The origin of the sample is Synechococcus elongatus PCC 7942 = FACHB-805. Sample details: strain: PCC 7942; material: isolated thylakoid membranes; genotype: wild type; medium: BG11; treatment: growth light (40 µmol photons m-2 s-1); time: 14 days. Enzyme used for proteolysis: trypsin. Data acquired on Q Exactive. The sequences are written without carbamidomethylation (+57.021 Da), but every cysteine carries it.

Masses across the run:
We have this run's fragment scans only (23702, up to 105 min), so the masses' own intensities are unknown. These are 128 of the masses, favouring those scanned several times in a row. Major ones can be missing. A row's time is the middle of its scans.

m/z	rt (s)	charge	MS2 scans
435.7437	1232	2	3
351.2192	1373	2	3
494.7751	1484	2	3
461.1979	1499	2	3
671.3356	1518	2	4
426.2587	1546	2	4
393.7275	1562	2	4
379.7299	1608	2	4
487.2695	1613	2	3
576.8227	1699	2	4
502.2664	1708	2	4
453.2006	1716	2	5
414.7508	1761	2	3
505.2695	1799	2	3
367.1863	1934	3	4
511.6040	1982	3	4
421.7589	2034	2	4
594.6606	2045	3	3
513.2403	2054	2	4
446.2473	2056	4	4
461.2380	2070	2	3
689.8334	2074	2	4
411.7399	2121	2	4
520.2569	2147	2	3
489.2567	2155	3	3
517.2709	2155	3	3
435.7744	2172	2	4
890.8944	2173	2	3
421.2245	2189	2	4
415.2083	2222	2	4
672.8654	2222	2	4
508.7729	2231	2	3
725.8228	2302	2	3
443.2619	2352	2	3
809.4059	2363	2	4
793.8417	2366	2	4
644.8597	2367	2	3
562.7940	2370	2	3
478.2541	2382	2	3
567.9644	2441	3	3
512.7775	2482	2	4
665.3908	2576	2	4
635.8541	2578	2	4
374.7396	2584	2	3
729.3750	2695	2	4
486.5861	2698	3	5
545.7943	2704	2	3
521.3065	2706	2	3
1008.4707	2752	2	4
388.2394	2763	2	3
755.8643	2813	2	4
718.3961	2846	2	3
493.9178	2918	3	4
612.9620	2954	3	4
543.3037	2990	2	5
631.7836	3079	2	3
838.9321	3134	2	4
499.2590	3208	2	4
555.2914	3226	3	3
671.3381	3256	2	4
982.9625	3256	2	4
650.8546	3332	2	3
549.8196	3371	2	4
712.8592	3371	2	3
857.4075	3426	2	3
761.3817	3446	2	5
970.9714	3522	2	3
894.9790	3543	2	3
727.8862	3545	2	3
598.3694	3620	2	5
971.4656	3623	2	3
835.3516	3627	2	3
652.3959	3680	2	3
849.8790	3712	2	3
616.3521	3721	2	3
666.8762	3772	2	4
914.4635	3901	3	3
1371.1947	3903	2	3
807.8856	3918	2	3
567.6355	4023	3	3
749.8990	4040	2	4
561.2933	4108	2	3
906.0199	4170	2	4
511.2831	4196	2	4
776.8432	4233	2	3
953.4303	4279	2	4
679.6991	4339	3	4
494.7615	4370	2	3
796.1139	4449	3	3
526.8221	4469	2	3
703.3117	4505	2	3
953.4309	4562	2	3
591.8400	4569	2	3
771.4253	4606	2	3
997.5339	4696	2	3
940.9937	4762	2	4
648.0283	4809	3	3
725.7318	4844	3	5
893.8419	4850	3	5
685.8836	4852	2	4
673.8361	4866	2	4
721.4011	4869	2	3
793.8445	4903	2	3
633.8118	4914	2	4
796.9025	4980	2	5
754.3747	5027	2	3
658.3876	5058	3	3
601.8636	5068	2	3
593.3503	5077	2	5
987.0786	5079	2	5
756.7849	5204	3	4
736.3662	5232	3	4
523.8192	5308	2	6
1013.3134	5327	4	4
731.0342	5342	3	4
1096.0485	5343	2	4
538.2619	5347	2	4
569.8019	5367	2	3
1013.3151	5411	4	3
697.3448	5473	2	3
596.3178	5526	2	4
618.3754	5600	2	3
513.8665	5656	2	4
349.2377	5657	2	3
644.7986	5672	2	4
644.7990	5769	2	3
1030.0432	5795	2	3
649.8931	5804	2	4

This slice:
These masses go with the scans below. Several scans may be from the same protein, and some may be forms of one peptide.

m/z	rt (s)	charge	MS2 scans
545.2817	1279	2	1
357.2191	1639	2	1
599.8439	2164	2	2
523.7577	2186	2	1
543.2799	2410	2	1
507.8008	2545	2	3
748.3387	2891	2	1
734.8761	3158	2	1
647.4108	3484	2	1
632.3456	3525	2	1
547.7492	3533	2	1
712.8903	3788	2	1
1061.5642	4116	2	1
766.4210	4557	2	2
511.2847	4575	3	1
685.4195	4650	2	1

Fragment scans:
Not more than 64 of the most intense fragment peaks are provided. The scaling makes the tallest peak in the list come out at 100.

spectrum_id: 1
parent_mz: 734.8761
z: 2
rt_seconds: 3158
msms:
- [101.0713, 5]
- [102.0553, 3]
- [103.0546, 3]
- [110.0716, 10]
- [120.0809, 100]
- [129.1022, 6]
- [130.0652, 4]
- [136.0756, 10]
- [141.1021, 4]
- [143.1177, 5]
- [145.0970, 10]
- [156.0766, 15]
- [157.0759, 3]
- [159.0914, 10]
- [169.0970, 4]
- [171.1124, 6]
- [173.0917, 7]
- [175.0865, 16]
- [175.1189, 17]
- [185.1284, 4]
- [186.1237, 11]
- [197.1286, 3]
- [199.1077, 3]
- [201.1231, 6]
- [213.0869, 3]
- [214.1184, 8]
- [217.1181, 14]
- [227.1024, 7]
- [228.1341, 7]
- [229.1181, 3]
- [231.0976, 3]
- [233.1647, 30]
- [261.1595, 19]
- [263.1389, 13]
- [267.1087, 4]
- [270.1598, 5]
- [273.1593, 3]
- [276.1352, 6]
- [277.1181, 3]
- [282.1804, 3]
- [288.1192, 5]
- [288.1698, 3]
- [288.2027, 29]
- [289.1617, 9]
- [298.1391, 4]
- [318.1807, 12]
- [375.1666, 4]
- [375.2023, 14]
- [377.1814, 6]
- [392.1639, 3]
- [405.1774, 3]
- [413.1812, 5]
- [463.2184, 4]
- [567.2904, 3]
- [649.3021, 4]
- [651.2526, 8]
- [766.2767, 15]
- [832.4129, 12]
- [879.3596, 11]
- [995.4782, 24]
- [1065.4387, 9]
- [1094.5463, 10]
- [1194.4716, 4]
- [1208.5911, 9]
Putative peptide: FLNVYVNSEDIR
Confidence: almost certain, 99%
Peak labels:
ion	m/z
immonium E	102.0553
immonium F	120.0809
immonium Y	136.0756
y_1	175.1189
int(NV-CO)	186.1237
int(DI-CO)	201.1231
int(NV)	214.1184
int(LN)	228.1341
int(DI)	229.1181
a_2	233.1647
b_2	261.1595
int(VY)	263.1389
y_2	288.2027
b_3	375.2023
int(NVY)	377.1814
y_7	832.4129
y_8	995.4782
y_9	1094.5463
y_10	1208.5911

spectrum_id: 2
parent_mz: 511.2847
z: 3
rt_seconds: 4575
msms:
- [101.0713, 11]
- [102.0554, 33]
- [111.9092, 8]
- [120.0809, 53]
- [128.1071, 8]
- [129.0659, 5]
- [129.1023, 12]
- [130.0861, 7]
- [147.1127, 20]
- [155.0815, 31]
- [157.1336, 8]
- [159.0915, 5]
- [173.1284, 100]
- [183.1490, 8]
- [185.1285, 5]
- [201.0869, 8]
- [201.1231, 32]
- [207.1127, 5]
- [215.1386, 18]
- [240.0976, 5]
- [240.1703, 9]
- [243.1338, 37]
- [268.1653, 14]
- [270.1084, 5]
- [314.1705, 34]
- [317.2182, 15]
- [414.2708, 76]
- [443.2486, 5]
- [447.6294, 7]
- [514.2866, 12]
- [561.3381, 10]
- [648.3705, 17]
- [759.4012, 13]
Putative peptide: SLLEALEQSFPGIK
Confidence: almost certain, 99%
Peak labels:
ion	m/z
immonium Q	101.0713
immonium E	102.0554
immonium F	120.0809
y_1-H2O	129.1023
y_1-NH3	130.0861
y_1	147.1127
int(PG)	155.0815
int(AL-CO)	157.1336
a_2	173.1284
int(AL)	185.1285
int(EA)	201.0869
b_2	201.1231
int(LE-CO)	215.1386
int(LE)	243.1338
int(PGI)	268.1653
int(LEA)	314.1705
y_3	317.2182
y_4	414.2708
b_4	443.2486
b_5	514.2866
y_5	561.3381
y_6	648.3705
y_7-NH3	759.4012

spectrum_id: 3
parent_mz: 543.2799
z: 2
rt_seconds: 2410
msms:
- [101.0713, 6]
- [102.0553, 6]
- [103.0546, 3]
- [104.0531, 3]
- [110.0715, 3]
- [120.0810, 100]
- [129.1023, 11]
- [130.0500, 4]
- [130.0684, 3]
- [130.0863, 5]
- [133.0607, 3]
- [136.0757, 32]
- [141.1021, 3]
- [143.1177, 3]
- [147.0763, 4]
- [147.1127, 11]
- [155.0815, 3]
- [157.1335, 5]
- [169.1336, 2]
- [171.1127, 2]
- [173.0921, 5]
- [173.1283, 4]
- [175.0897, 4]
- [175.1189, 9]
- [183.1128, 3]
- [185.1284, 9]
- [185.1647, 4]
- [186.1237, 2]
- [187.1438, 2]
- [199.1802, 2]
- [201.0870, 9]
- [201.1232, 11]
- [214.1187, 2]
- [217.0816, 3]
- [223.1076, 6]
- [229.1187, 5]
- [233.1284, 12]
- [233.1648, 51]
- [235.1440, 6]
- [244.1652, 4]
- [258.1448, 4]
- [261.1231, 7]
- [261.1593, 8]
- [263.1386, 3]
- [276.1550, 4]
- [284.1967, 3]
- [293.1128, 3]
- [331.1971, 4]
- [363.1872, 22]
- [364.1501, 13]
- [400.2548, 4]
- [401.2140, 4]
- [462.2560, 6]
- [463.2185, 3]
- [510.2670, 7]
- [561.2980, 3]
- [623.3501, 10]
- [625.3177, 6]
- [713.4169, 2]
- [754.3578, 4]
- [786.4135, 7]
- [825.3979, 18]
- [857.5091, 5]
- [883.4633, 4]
Putative peptide: unassigned

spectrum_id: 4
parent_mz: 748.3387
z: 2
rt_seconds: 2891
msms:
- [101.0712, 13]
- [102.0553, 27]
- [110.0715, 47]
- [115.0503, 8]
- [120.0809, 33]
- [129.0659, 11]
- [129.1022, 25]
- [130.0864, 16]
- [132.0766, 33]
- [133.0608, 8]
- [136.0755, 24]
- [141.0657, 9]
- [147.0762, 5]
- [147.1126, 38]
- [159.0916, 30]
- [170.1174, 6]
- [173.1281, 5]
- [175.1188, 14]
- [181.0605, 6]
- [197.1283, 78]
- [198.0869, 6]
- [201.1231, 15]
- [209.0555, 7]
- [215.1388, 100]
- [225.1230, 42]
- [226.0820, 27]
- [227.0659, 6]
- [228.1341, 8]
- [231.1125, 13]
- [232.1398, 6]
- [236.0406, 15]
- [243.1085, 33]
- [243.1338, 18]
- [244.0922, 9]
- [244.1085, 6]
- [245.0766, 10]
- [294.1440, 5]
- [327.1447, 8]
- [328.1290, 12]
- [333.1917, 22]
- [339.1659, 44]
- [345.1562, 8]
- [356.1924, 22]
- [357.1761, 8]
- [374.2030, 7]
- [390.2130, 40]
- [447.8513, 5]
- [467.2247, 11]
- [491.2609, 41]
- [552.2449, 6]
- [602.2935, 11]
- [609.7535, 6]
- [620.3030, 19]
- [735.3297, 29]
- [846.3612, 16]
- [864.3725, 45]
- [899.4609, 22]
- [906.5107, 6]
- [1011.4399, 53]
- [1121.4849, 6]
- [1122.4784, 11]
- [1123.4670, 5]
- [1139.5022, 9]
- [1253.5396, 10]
Putative peptide: ELNQFEDETGWK
Confidence: almost certain, 99%
Peak labels:
ion	m/z
immonium Q	101.0712
a_1	102.0553
immonium F	120.0809
y_1-H2O	129.1022
y_1-NH3	130.0864
y_1	147.1126
immonium W	159.0916
a_2	215.1388
b_2-H2O	225.1230
int(ED-H2O)	227.0659
int(LN)	228.1341
int(NQ)	243.1085
b_2	243.1338
int(GW)	244.1085
int(ED)	245.0766
int(TGW-H2O)	327.1447
y_2	333.1917
b_3-H2O	339.1659
int(TGW)	345.1562
int(LNQ)	356.1924
b_3	357.1761
y_3	390.2130
b_4-H2O	467.2247
y_4	491.2609
y_5-H2O	602.2935
y_5	620.3030
y_6	735.3297
y_7-H2O	846.3612
y_7	864.3725
y_8	1011.4399
y_9-H2O	1121.4849
y_9-NH3	1122.4784
y_9	1139.5022
y_10	1253.5396

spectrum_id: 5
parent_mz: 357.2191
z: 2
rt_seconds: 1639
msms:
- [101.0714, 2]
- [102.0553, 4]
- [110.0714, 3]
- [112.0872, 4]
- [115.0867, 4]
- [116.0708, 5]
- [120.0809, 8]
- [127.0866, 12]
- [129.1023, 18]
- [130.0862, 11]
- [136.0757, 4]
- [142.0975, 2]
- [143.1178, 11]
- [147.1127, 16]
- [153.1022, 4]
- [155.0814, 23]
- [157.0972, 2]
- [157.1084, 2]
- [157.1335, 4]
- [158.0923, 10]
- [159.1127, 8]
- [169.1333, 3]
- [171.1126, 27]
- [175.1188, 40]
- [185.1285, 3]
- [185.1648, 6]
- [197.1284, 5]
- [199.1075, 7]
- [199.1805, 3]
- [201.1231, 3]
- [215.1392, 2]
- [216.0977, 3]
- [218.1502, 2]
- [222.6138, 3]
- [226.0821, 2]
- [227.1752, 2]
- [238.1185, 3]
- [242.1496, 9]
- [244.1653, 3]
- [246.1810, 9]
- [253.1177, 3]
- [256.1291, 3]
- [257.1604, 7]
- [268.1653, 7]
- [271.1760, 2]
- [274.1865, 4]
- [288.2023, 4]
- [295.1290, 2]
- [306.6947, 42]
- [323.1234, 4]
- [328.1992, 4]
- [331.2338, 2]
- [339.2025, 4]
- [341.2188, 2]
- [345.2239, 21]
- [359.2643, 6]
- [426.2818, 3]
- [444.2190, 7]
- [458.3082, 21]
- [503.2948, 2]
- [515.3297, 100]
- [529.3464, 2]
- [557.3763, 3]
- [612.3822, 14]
Putative peptide: TPGLAVR
Confidence: almost certain, 99%
Peak labels:
ion	m/z
immonium R-NH3	112.0872
int(PG-CO)	127.0866
int(PG)	155.0814
y_1-H2O	157.1084
int(LA-CO)	157.1335
y_1-NH3	158.0923
a_2	171.1126
y_1	175.1188
int(LA)	185.1285
b_2	199.1075
b_3-H2O	238.1185
int(GLA)	242.1496
b_3	256.1291
y_2-NH3	257.1604
int(PGL)	268.1653
y_2	274.1865
y_6^2+	306.6947
y_3-NH3	328.1992
int(PGLA)	339.2025
int(GLAV)	341.2188
y_3	345.2239
y_4	458.3082
y_5	515.3297
y_6	612.3822

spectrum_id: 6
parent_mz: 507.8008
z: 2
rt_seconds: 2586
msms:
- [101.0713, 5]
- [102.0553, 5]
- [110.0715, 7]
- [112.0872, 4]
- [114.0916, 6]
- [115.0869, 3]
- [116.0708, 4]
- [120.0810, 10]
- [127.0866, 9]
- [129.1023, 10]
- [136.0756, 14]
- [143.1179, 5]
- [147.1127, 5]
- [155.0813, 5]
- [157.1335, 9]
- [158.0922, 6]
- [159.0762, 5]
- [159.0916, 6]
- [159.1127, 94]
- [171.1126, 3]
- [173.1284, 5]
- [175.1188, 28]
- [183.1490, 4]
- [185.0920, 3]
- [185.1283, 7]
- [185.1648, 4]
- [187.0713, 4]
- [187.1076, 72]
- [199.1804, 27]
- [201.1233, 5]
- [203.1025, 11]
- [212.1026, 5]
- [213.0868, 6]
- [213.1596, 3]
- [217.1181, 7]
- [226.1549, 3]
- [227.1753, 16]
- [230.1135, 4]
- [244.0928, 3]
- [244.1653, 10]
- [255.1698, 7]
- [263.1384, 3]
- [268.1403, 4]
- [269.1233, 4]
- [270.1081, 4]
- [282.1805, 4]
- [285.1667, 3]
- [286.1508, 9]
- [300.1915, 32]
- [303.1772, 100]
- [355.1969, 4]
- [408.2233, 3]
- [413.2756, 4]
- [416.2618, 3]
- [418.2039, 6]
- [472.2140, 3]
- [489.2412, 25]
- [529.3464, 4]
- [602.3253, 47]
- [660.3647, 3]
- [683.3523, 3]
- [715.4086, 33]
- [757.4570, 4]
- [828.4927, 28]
Putative peptide: SVLLIADQR
Confidence: almost certain, 99%
Peak labels:
ion	m/z
immonium Q	101.0713
immonium R-NH3	112.0872
int(IA-CO)	157.1335
y_1-NH3	158.0922
int(AD-CO)	159.0762
a_2	159.1127
y_1	175.1188
int(IA)	185.1283
int(VL-CO)	185.1648
int(AD)	187.0713
b_2	187.1076
int(LL-CO)	199.1804
int(VL)	213.1596
int(LL)	227.1753
int(DQ)	244.0928
b_3-H2O	282.1805
y_2-H2O	285.1667
y_2-NH3	286.1508
b_3	300.1915
y_2	303.1772
b_4	413.2756
y_3	418.2039
y_4-NH3	472.2140
y_4	489.2412
y_5	602.3253
y_6	715.4086
y_7	828.4927

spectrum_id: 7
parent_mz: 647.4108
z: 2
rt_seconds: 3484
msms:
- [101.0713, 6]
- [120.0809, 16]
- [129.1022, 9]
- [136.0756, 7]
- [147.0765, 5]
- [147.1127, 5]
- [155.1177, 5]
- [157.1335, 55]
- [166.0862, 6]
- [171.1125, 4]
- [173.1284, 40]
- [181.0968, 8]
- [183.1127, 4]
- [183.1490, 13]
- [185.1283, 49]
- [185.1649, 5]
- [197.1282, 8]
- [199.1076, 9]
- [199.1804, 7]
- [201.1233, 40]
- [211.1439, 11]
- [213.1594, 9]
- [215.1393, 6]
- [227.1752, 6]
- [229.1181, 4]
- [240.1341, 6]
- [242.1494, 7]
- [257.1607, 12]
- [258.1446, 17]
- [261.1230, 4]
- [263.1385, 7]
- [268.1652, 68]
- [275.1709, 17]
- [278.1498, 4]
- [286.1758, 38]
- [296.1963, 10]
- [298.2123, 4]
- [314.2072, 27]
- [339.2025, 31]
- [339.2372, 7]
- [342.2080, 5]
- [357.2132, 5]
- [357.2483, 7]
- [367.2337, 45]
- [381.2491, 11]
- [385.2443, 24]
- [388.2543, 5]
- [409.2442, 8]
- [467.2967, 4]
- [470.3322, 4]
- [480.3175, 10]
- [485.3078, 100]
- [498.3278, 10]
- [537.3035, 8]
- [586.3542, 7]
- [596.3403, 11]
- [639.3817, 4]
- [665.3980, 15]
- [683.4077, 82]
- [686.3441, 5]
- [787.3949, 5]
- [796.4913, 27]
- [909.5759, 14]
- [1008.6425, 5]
Putative peptide: AITVLIPTPLQK
Confidence: almost certain, 99%
Peak labels:
ion	m/z
immonium Q	101.0713
y_1-H2O	129.1022
y_1	147.1127
a_2	157.1335
int(PT-CO)	171.1125
int(TV-CO)	173.1284
int(PT-H2O)	181.0968
int(TV-H2O)	183.1127
int(IP-CO)	183.1490
b_2	185.1283
int(VL-CO)	185.1649
int(IT-H2O)	197.1282
int(PT)	199.1076
int(LI-CO)	199.1804
int(TV)	201.1233
int(IP)	211.1439
int(VL)	213.1594
int(IT)	215.1393
int(LI)	227.1752
int(LQ)	242.1494
y_2-H2O	257.1607
y_2-NH3	258.1446
b_3-H2O	268.1652
y_2	275.1709
b_3	286.1758
int(ITV-H2O)	296.1963
int(ITV)	314.2072
int(PLQ)	339.2025
y_6^2+	342.2080
a_4	357.2483
b_4-H2O	367.2337
b_4	385.2443
y_3	388.2543
int(IPTP)	409.2442
y_4-H2O	467.2967
a_5	470.3322
b_5-H2O	480.3175
y_4	485.3078
b_5	498.3278
int(PTPLQ)	537.3035
y_5	586.3542
y_6-H2O	665.3980
y_6	683.4077
y_7	796.4913
y_8	909.5759
y_9	1008.6425

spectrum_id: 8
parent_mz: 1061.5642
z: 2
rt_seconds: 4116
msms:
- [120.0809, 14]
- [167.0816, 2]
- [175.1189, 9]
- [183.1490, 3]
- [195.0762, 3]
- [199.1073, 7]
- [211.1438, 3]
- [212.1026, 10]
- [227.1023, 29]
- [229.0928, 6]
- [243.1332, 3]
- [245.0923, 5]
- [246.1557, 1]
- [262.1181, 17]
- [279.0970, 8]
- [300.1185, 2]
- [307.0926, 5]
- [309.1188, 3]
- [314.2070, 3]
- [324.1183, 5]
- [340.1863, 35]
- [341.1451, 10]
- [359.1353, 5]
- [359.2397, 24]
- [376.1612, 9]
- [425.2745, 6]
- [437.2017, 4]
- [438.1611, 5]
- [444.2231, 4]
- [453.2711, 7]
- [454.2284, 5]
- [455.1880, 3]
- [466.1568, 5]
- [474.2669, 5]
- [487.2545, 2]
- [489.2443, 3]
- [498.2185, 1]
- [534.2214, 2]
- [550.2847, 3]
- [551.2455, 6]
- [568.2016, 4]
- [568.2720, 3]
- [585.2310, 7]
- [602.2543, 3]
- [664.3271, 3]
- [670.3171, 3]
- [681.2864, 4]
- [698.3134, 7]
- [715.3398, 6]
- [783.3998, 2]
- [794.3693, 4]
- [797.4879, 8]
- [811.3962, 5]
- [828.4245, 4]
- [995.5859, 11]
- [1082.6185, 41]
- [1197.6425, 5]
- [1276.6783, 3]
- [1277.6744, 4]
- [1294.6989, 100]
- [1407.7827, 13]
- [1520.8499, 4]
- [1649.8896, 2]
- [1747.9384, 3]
Putative peptide: FNNPELLPDSPTPIIDLAR
Confidence: almost certain, 99%
Peak labels:
ion	m/z
immonium F	120.0809
y_1	175.1189
int(LP-CO)	183.1490
int(PT)	199.1073
int(LP)	211.1438
int(NP)	212.1026
int(PE)	227.1023
int(NN)	229.0928
int(EL)	243.1332
b_2-NH3	245.0923
y_2	246.1557
b_2	262.1181
int(PDS)	300.1185
int(PEL)	340.1863
int(NPE)	341.1451
b_3-NH3	359.1353
y_3	359.2397
b_3	376.1612
int(TPII)	425.2745
int(PELL)	453.2711
int(NPEL)	454.2284
int(NNPE)	455.1880
y_4	474.2669
int(PDSPT)	498.2185
b_5-NH3	585.2310
b_5	602.2543
b_6-NH3	698.3134
b_6	715.3398
y_7	797.4879
b_7-NH3	811.3962
b_7	828.4245
y_9	995.5859
y_10	1082.6185
y_11	1197.6425
y_12-H2O	1276.6783
y_12-NH3	1277.6744
y_12	1294.6989
y_13	1407.7827

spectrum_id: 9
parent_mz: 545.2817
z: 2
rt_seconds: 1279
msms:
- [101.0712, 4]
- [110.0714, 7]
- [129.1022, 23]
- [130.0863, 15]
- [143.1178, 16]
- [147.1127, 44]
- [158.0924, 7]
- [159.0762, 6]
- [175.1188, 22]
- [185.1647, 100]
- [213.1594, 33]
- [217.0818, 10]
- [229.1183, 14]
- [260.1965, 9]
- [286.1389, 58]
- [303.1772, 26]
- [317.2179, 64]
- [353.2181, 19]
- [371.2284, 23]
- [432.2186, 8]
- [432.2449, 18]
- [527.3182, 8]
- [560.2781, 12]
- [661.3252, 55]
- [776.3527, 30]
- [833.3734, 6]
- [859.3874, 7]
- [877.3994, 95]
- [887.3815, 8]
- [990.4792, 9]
Putative peptide: VLTDTQEQR
Confidence: almost certain, 99%
Peak labels:
ion	m/z
immonium Q	101.0712
y_1-NH3	158.0924
y_1	175.1188
a_2	185.1647
b_2	213.1594
int(TD)	217.0818
y_2	303.1772
y_3	432.2186
y_4	560.2781
y_5	661.3252
y_6	776.3527
y_7-H2O	859.3874
y_7	877.3994
y_8	990.4792

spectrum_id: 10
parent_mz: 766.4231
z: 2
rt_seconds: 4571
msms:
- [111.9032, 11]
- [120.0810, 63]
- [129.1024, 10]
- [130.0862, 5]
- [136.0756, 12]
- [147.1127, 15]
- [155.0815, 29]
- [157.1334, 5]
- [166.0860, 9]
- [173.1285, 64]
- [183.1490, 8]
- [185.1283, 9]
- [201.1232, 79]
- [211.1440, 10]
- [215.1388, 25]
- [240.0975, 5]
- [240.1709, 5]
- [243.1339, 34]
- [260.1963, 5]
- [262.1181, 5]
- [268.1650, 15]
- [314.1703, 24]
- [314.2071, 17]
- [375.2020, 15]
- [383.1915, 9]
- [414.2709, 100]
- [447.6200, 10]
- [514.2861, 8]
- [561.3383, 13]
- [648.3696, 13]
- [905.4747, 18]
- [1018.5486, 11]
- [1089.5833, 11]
The same neutral mass as scan 2, at another charge and at about the same time. The peaks in common include scan 2's b_2, b_5, y_1, y_4, y_5 and y_6.
Putative peptide: SLLEALEQSFPGIK
Confidence: almost certain, 99%
Peak labels:
ion	m/z
immonium F	120.0810
y_1-H2O	129.1024
y_1-NH3	130.0862
y_1	147.1127
int(PG)	155.0815
int(AL-CO)	157.1334
a_2	173.1285
int(AL)	185.1283
b_2	201.1232
int(LE-CO)	215.1388
int(LE)	243.1339
y_2	260.1963
int(PGI)	268.1650
int(LEA)	314.1703
b_3	314.2071
y_4	414.2709
b_5	514.2861
y_5	561.3383
y_6	648.3696
y_8	905.4747
y_9	1018.5486
y_10	1089.5833

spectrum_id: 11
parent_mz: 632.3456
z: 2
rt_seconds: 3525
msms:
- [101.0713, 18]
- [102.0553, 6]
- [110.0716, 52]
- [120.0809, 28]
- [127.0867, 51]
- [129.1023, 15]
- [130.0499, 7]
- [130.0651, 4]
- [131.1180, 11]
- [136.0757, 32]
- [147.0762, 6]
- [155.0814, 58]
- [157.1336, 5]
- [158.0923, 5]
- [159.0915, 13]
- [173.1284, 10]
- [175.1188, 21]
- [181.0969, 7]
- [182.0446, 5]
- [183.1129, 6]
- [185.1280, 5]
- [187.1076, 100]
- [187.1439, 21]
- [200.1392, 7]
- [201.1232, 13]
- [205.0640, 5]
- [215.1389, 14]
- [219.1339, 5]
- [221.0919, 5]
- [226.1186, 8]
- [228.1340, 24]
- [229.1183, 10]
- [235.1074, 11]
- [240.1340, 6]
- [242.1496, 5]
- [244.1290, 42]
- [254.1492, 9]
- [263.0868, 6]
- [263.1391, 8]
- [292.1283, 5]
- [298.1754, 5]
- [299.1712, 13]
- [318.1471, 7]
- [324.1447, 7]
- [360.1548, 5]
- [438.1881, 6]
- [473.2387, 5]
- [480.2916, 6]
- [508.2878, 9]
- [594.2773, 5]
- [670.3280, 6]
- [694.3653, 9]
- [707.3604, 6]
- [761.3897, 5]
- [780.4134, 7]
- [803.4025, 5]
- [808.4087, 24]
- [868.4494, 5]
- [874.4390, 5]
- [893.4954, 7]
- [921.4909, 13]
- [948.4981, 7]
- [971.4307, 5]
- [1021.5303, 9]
Putative peptide: no peptide assigned

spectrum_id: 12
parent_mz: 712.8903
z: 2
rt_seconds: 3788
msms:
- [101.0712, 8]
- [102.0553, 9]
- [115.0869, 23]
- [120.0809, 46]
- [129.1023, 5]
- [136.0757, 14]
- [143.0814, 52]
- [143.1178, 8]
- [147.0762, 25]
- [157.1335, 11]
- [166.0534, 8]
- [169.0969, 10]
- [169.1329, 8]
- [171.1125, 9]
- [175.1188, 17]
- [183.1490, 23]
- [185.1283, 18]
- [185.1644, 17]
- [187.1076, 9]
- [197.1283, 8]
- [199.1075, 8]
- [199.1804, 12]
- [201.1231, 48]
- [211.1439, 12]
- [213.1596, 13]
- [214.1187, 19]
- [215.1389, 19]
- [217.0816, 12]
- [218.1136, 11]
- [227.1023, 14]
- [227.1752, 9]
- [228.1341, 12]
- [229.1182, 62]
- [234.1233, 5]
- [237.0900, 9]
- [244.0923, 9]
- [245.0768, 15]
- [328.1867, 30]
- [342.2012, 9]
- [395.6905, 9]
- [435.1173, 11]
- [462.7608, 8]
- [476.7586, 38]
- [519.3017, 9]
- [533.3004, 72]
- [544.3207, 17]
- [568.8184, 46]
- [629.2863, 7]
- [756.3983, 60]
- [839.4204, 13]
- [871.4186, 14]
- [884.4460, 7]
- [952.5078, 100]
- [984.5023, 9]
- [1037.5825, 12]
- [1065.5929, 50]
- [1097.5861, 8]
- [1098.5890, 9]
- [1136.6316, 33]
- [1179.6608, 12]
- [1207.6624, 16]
Putative peptide: DEEVRPLLLAAAAG
Confidence: almost certain, 99%
Peak labels:
ion	m/z
immonium E	102.0553
y_2	147.0762
int(AAA)	214.1187
a_2	217.0816
y_3	218.1136
b_2	245.0768
b_8^2+	476.7586
b_9^2+	533.3004
b_10^2+	568.8184
b_5	629.2863
b_7	839.4204
b_8	952.5078
b_9	1065.5929
b_10	1136.6316
b_11	1207.6624

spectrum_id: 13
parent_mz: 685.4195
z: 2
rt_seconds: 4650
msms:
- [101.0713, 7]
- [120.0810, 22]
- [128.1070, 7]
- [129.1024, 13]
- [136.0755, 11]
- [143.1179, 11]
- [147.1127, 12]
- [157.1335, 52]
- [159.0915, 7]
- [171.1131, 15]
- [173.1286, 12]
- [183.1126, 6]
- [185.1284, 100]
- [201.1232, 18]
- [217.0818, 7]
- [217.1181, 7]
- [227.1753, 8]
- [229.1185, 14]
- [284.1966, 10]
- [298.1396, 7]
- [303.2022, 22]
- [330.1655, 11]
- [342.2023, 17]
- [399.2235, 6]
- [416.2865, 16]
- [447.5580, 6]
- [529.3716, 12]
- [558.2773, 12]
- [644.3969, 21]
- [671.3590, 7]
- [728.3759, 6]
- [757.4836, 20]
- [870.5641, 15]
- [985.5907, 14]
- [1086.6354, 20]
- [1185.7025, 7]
Putative peptide: IAVTDLIDIIGVK
Confidence: almost certain, 99%
Peak labels:
ion	m/z
y_1-H2O	129.1024
int(AV-CO)	143.1179
y_1	147.1127
a_2	157.1335
int(AV)	171.1131
int(VT-CO)	173.1286
int(VT-H2O)	183.1126
b_2	185.1284
int(VT)	201.1232
int(TD)	217.0818
int(LI)	227.1753
int(DL)	229.1185
b_3	284.1966
y_3	303.2022
int(TDL)	330.1655
int(DLI)	342.2023
int(DIIG)	399.2235
y_4	416.2865
y_5	529.3716
y_6	644.3969
y_7	757.4836
y_8	870.5641
y_9	985.5907
y_10	1086.6354
y_11	1185.7025

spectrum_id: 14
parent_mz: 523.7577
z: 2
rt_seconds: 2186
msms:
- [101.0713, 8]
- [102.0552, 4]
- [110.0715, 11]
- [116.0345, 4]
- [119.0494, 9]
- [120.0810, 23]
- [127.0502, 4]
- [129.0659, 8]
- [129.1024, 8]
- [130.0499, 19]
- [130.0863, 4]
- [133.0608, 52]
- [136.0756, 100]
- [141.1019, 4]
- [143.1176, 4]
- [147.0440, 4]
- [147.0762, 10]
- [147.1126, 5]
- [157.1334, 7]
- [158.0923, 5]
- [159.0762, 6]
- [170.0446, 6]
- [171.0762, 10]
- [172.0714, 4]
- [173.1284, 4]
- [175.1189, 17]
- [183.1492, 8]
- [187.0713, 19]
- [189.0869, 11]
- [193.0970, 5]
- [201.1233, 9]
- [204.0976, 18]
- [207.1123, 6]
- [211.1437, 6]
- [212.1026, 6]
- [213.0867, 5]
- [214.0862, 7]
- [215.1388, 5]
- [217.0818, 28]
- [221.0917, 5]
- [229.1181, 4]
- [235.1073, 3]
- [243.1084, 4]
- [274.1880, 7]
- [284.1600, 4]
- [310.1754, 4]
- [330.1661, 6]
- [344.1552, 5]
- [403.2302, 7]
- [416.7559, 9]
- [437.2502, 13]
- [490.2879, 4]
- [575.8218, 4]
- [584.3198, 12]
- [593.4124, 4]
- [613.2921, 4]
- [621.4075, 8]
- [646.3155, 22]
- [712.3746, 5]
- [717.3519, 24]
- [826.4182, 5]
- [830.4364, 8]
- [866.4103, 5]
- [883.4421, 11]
Putative peptide: YGNQFYVR
Confidence: almost certain, 99%
Peak labels:
ion	m/z
immonium Q	101.0713
immonium F	120.0810
immonium Y	136.0756
y_1-NH3	158.0923
y_1	175.1189
a_2	193.0970
b_2	221.0917
y_2	274.1880
y_3	437.2502
y_4	584.3198
y_5	712.3746
y_6	826.4182
y_7-NH3	866.4103
y_7	883.4421

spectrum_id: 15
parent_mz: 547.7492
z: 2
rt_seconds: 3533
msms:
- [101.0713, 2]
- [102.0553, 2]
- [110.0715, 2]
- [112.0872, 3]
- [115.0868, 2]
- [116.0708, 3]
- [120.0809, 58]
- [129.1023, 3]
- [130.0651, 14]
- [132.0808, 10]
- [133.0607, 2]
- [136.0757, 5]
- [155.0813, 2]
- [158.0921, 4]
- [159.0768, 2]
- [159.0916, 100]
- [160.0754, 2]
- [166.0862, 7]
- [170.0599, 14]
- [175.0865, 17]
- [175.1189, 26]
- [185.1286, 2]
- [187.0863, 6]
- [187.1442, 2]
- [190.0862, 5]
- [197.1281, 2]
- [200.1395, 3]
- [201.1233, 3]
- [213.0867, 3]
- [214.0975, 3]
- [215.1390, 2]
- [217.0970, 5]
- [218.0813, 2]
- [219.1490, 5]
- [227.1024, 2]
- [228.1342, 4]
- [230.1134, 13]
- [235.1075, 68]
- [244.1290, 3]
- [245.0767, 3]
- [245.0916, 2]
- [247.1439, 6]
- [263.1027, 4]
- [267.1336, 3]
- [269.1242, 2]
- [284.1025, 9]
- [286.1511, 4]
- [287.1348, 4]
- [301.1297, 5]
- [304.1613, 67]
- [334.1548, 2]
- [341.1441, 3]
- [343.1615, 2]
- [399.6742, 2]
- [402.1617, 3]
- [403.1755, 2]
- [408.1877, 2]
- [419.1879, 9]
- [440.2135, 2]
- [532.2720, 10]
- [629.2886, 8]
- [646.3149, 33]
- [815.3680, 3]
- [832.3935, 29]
Putative peptide: DFWNLDER
Confidence: almost certain, 99%
Peak labels:
ion	m/z
immonium E	102.0553
immonium R-NH3	112.0872
immonium F	120.0809
y_1-NH3	158.0921
immonium W	159.0916
y_1	175.1189
int(NL-CO)	200.1395
int(NL)	228.1342
a_2	235.1075
int(DE)	245.0767
b_2-H2O	245.0916
b_2	263.1027
y_2-H2O	286.1511
y_2-NH3	287.1348
int(WN)	301.1297
y_2	304.1613
int(FW)	334.1548
int(NLD)	343.1615
y_3-NH3	402.1617
y_6-NH3^2+	408.1877
y_3	419.1879
y_4	532.2720
y_5-NH3	629.2886
y_5	646.3149
y_6-NH3	815.3680
y_6	832.3935

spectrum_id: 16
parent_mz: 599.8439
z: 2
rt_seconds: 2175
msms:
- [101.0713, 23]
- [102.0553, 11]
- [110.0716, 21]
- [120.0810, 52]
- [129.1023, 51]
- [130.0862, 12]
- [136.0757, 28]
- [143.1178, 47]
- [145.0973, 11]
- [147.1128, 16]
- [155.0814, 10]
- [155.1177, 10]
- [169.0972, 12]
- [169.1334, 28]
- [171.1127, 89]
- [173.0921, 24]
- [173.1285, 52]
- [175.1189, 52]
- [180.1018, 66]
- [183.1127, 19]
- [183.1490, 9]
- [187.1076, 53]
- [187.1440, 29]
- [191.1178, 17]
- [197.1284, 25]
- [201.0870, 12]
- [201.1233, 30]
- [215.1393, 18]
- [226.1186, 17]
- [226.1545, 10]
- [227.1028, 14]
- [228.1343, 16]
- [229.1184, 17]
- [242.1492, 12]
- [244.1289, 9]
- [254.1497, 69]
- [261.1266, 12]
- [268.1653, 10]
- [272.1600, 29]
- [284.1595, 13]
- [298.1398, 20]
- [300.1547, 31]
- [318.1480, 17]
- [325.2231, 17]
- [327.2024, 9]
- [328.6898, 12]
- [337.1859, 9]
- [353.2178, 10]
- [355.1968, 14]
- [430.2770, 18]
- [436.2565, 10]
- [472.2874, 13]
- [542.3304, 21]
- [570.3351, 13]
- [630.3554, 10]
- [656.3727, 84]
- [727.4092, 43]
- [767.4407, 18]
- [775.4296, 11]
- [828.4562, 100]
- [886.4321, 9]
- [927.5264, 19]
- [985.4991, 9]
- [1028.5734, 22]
Putative peptide: VATVTAPEAIAR
Confidence: almost certain, 99%
Peak labels:
ion	m/z
immonium E	102.0553
a_2	143.1178
b_2	171.1127
y_1	175.1189
b_3-H2O	254.1497
b_3	272.1600
int(APE)	298.1398
y_6^2+	328.6898
b_4-H2O	353.2178
y_4	430.2770
y_6	656.3727
y_7	727.4092
y_8	828.4562
y_9	927.5264
y_10	1028.5734

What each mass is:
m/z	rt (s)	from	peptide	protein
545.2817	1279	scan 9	VLTDTQEQR	TPM domain-containing protein (Q31P99)
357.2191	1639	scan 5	TPGLAVR	TPM domain-containing protein (Q31P99)
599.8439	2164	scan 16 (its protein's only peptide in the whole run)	VATVTAPEAIAR	Cell wall hydrolase/autolysin (Q31QC3) (rests on one peptide)
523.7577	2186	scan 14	YGNQFYVR	TPM domain-containing protein (Q31P99)
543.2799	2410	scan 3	unknown	-
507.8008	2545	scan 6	SVLLIADQR	TPM domain-containing protein (Q31P99)
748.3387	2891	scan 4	ELNQFEDETGWK	TPM domain-containing protein (Q31P99)
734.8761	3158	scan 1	FLNVYVNSEDIR	Uncharacterized protein (Q31MA8)
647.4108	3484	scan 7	AITVLIPTPLQK	Uncharacterized protein (Q31MA8)
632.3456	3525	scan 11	unknown	-
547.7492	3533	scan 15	DFWNLDER	TPM domain-containing protein (Q31P99)
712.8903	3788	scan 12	DEEVRPLLLAAAAG	EcsC family protein (Q31P72)
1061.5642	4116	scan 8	FNNPELLPDSPTPIIDLAR	TPM domain-containing protein (Q31P99)
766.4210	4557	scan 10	SLLEALEQSFPGIK	Uncharacterized protein (Q31MA8)
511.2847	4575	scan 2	SLLEALEQSFPGIK	Uncharacterized protein (Q31MA8)
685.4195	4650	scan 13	IAVTDLIDIIGVK	EcsC family protein (Q31P72)

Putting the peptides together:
- Scans 1, 2, 7 and 10: 3 peptides of Uncharacterized protein (Synpcc7942_1781, Q31MA8). These scans cover residues 2-13, 30-43 and 56-67 of its 91 residues.
- Scans 4, 5, 6, 8, 9, 14 and 15: 7 peptides of TPM domain-containing protein (Synpcc7942_1090, Q31P99). These scans cover residues 28-55, 59-70, 80-103 and 132-139 of its 265 residues.
- Scans 12 and 13: 2 peptides of EcsC family protein (Synpcc7942_1117, Q31P72). These scans cover residues 113-139 of its 220 residues.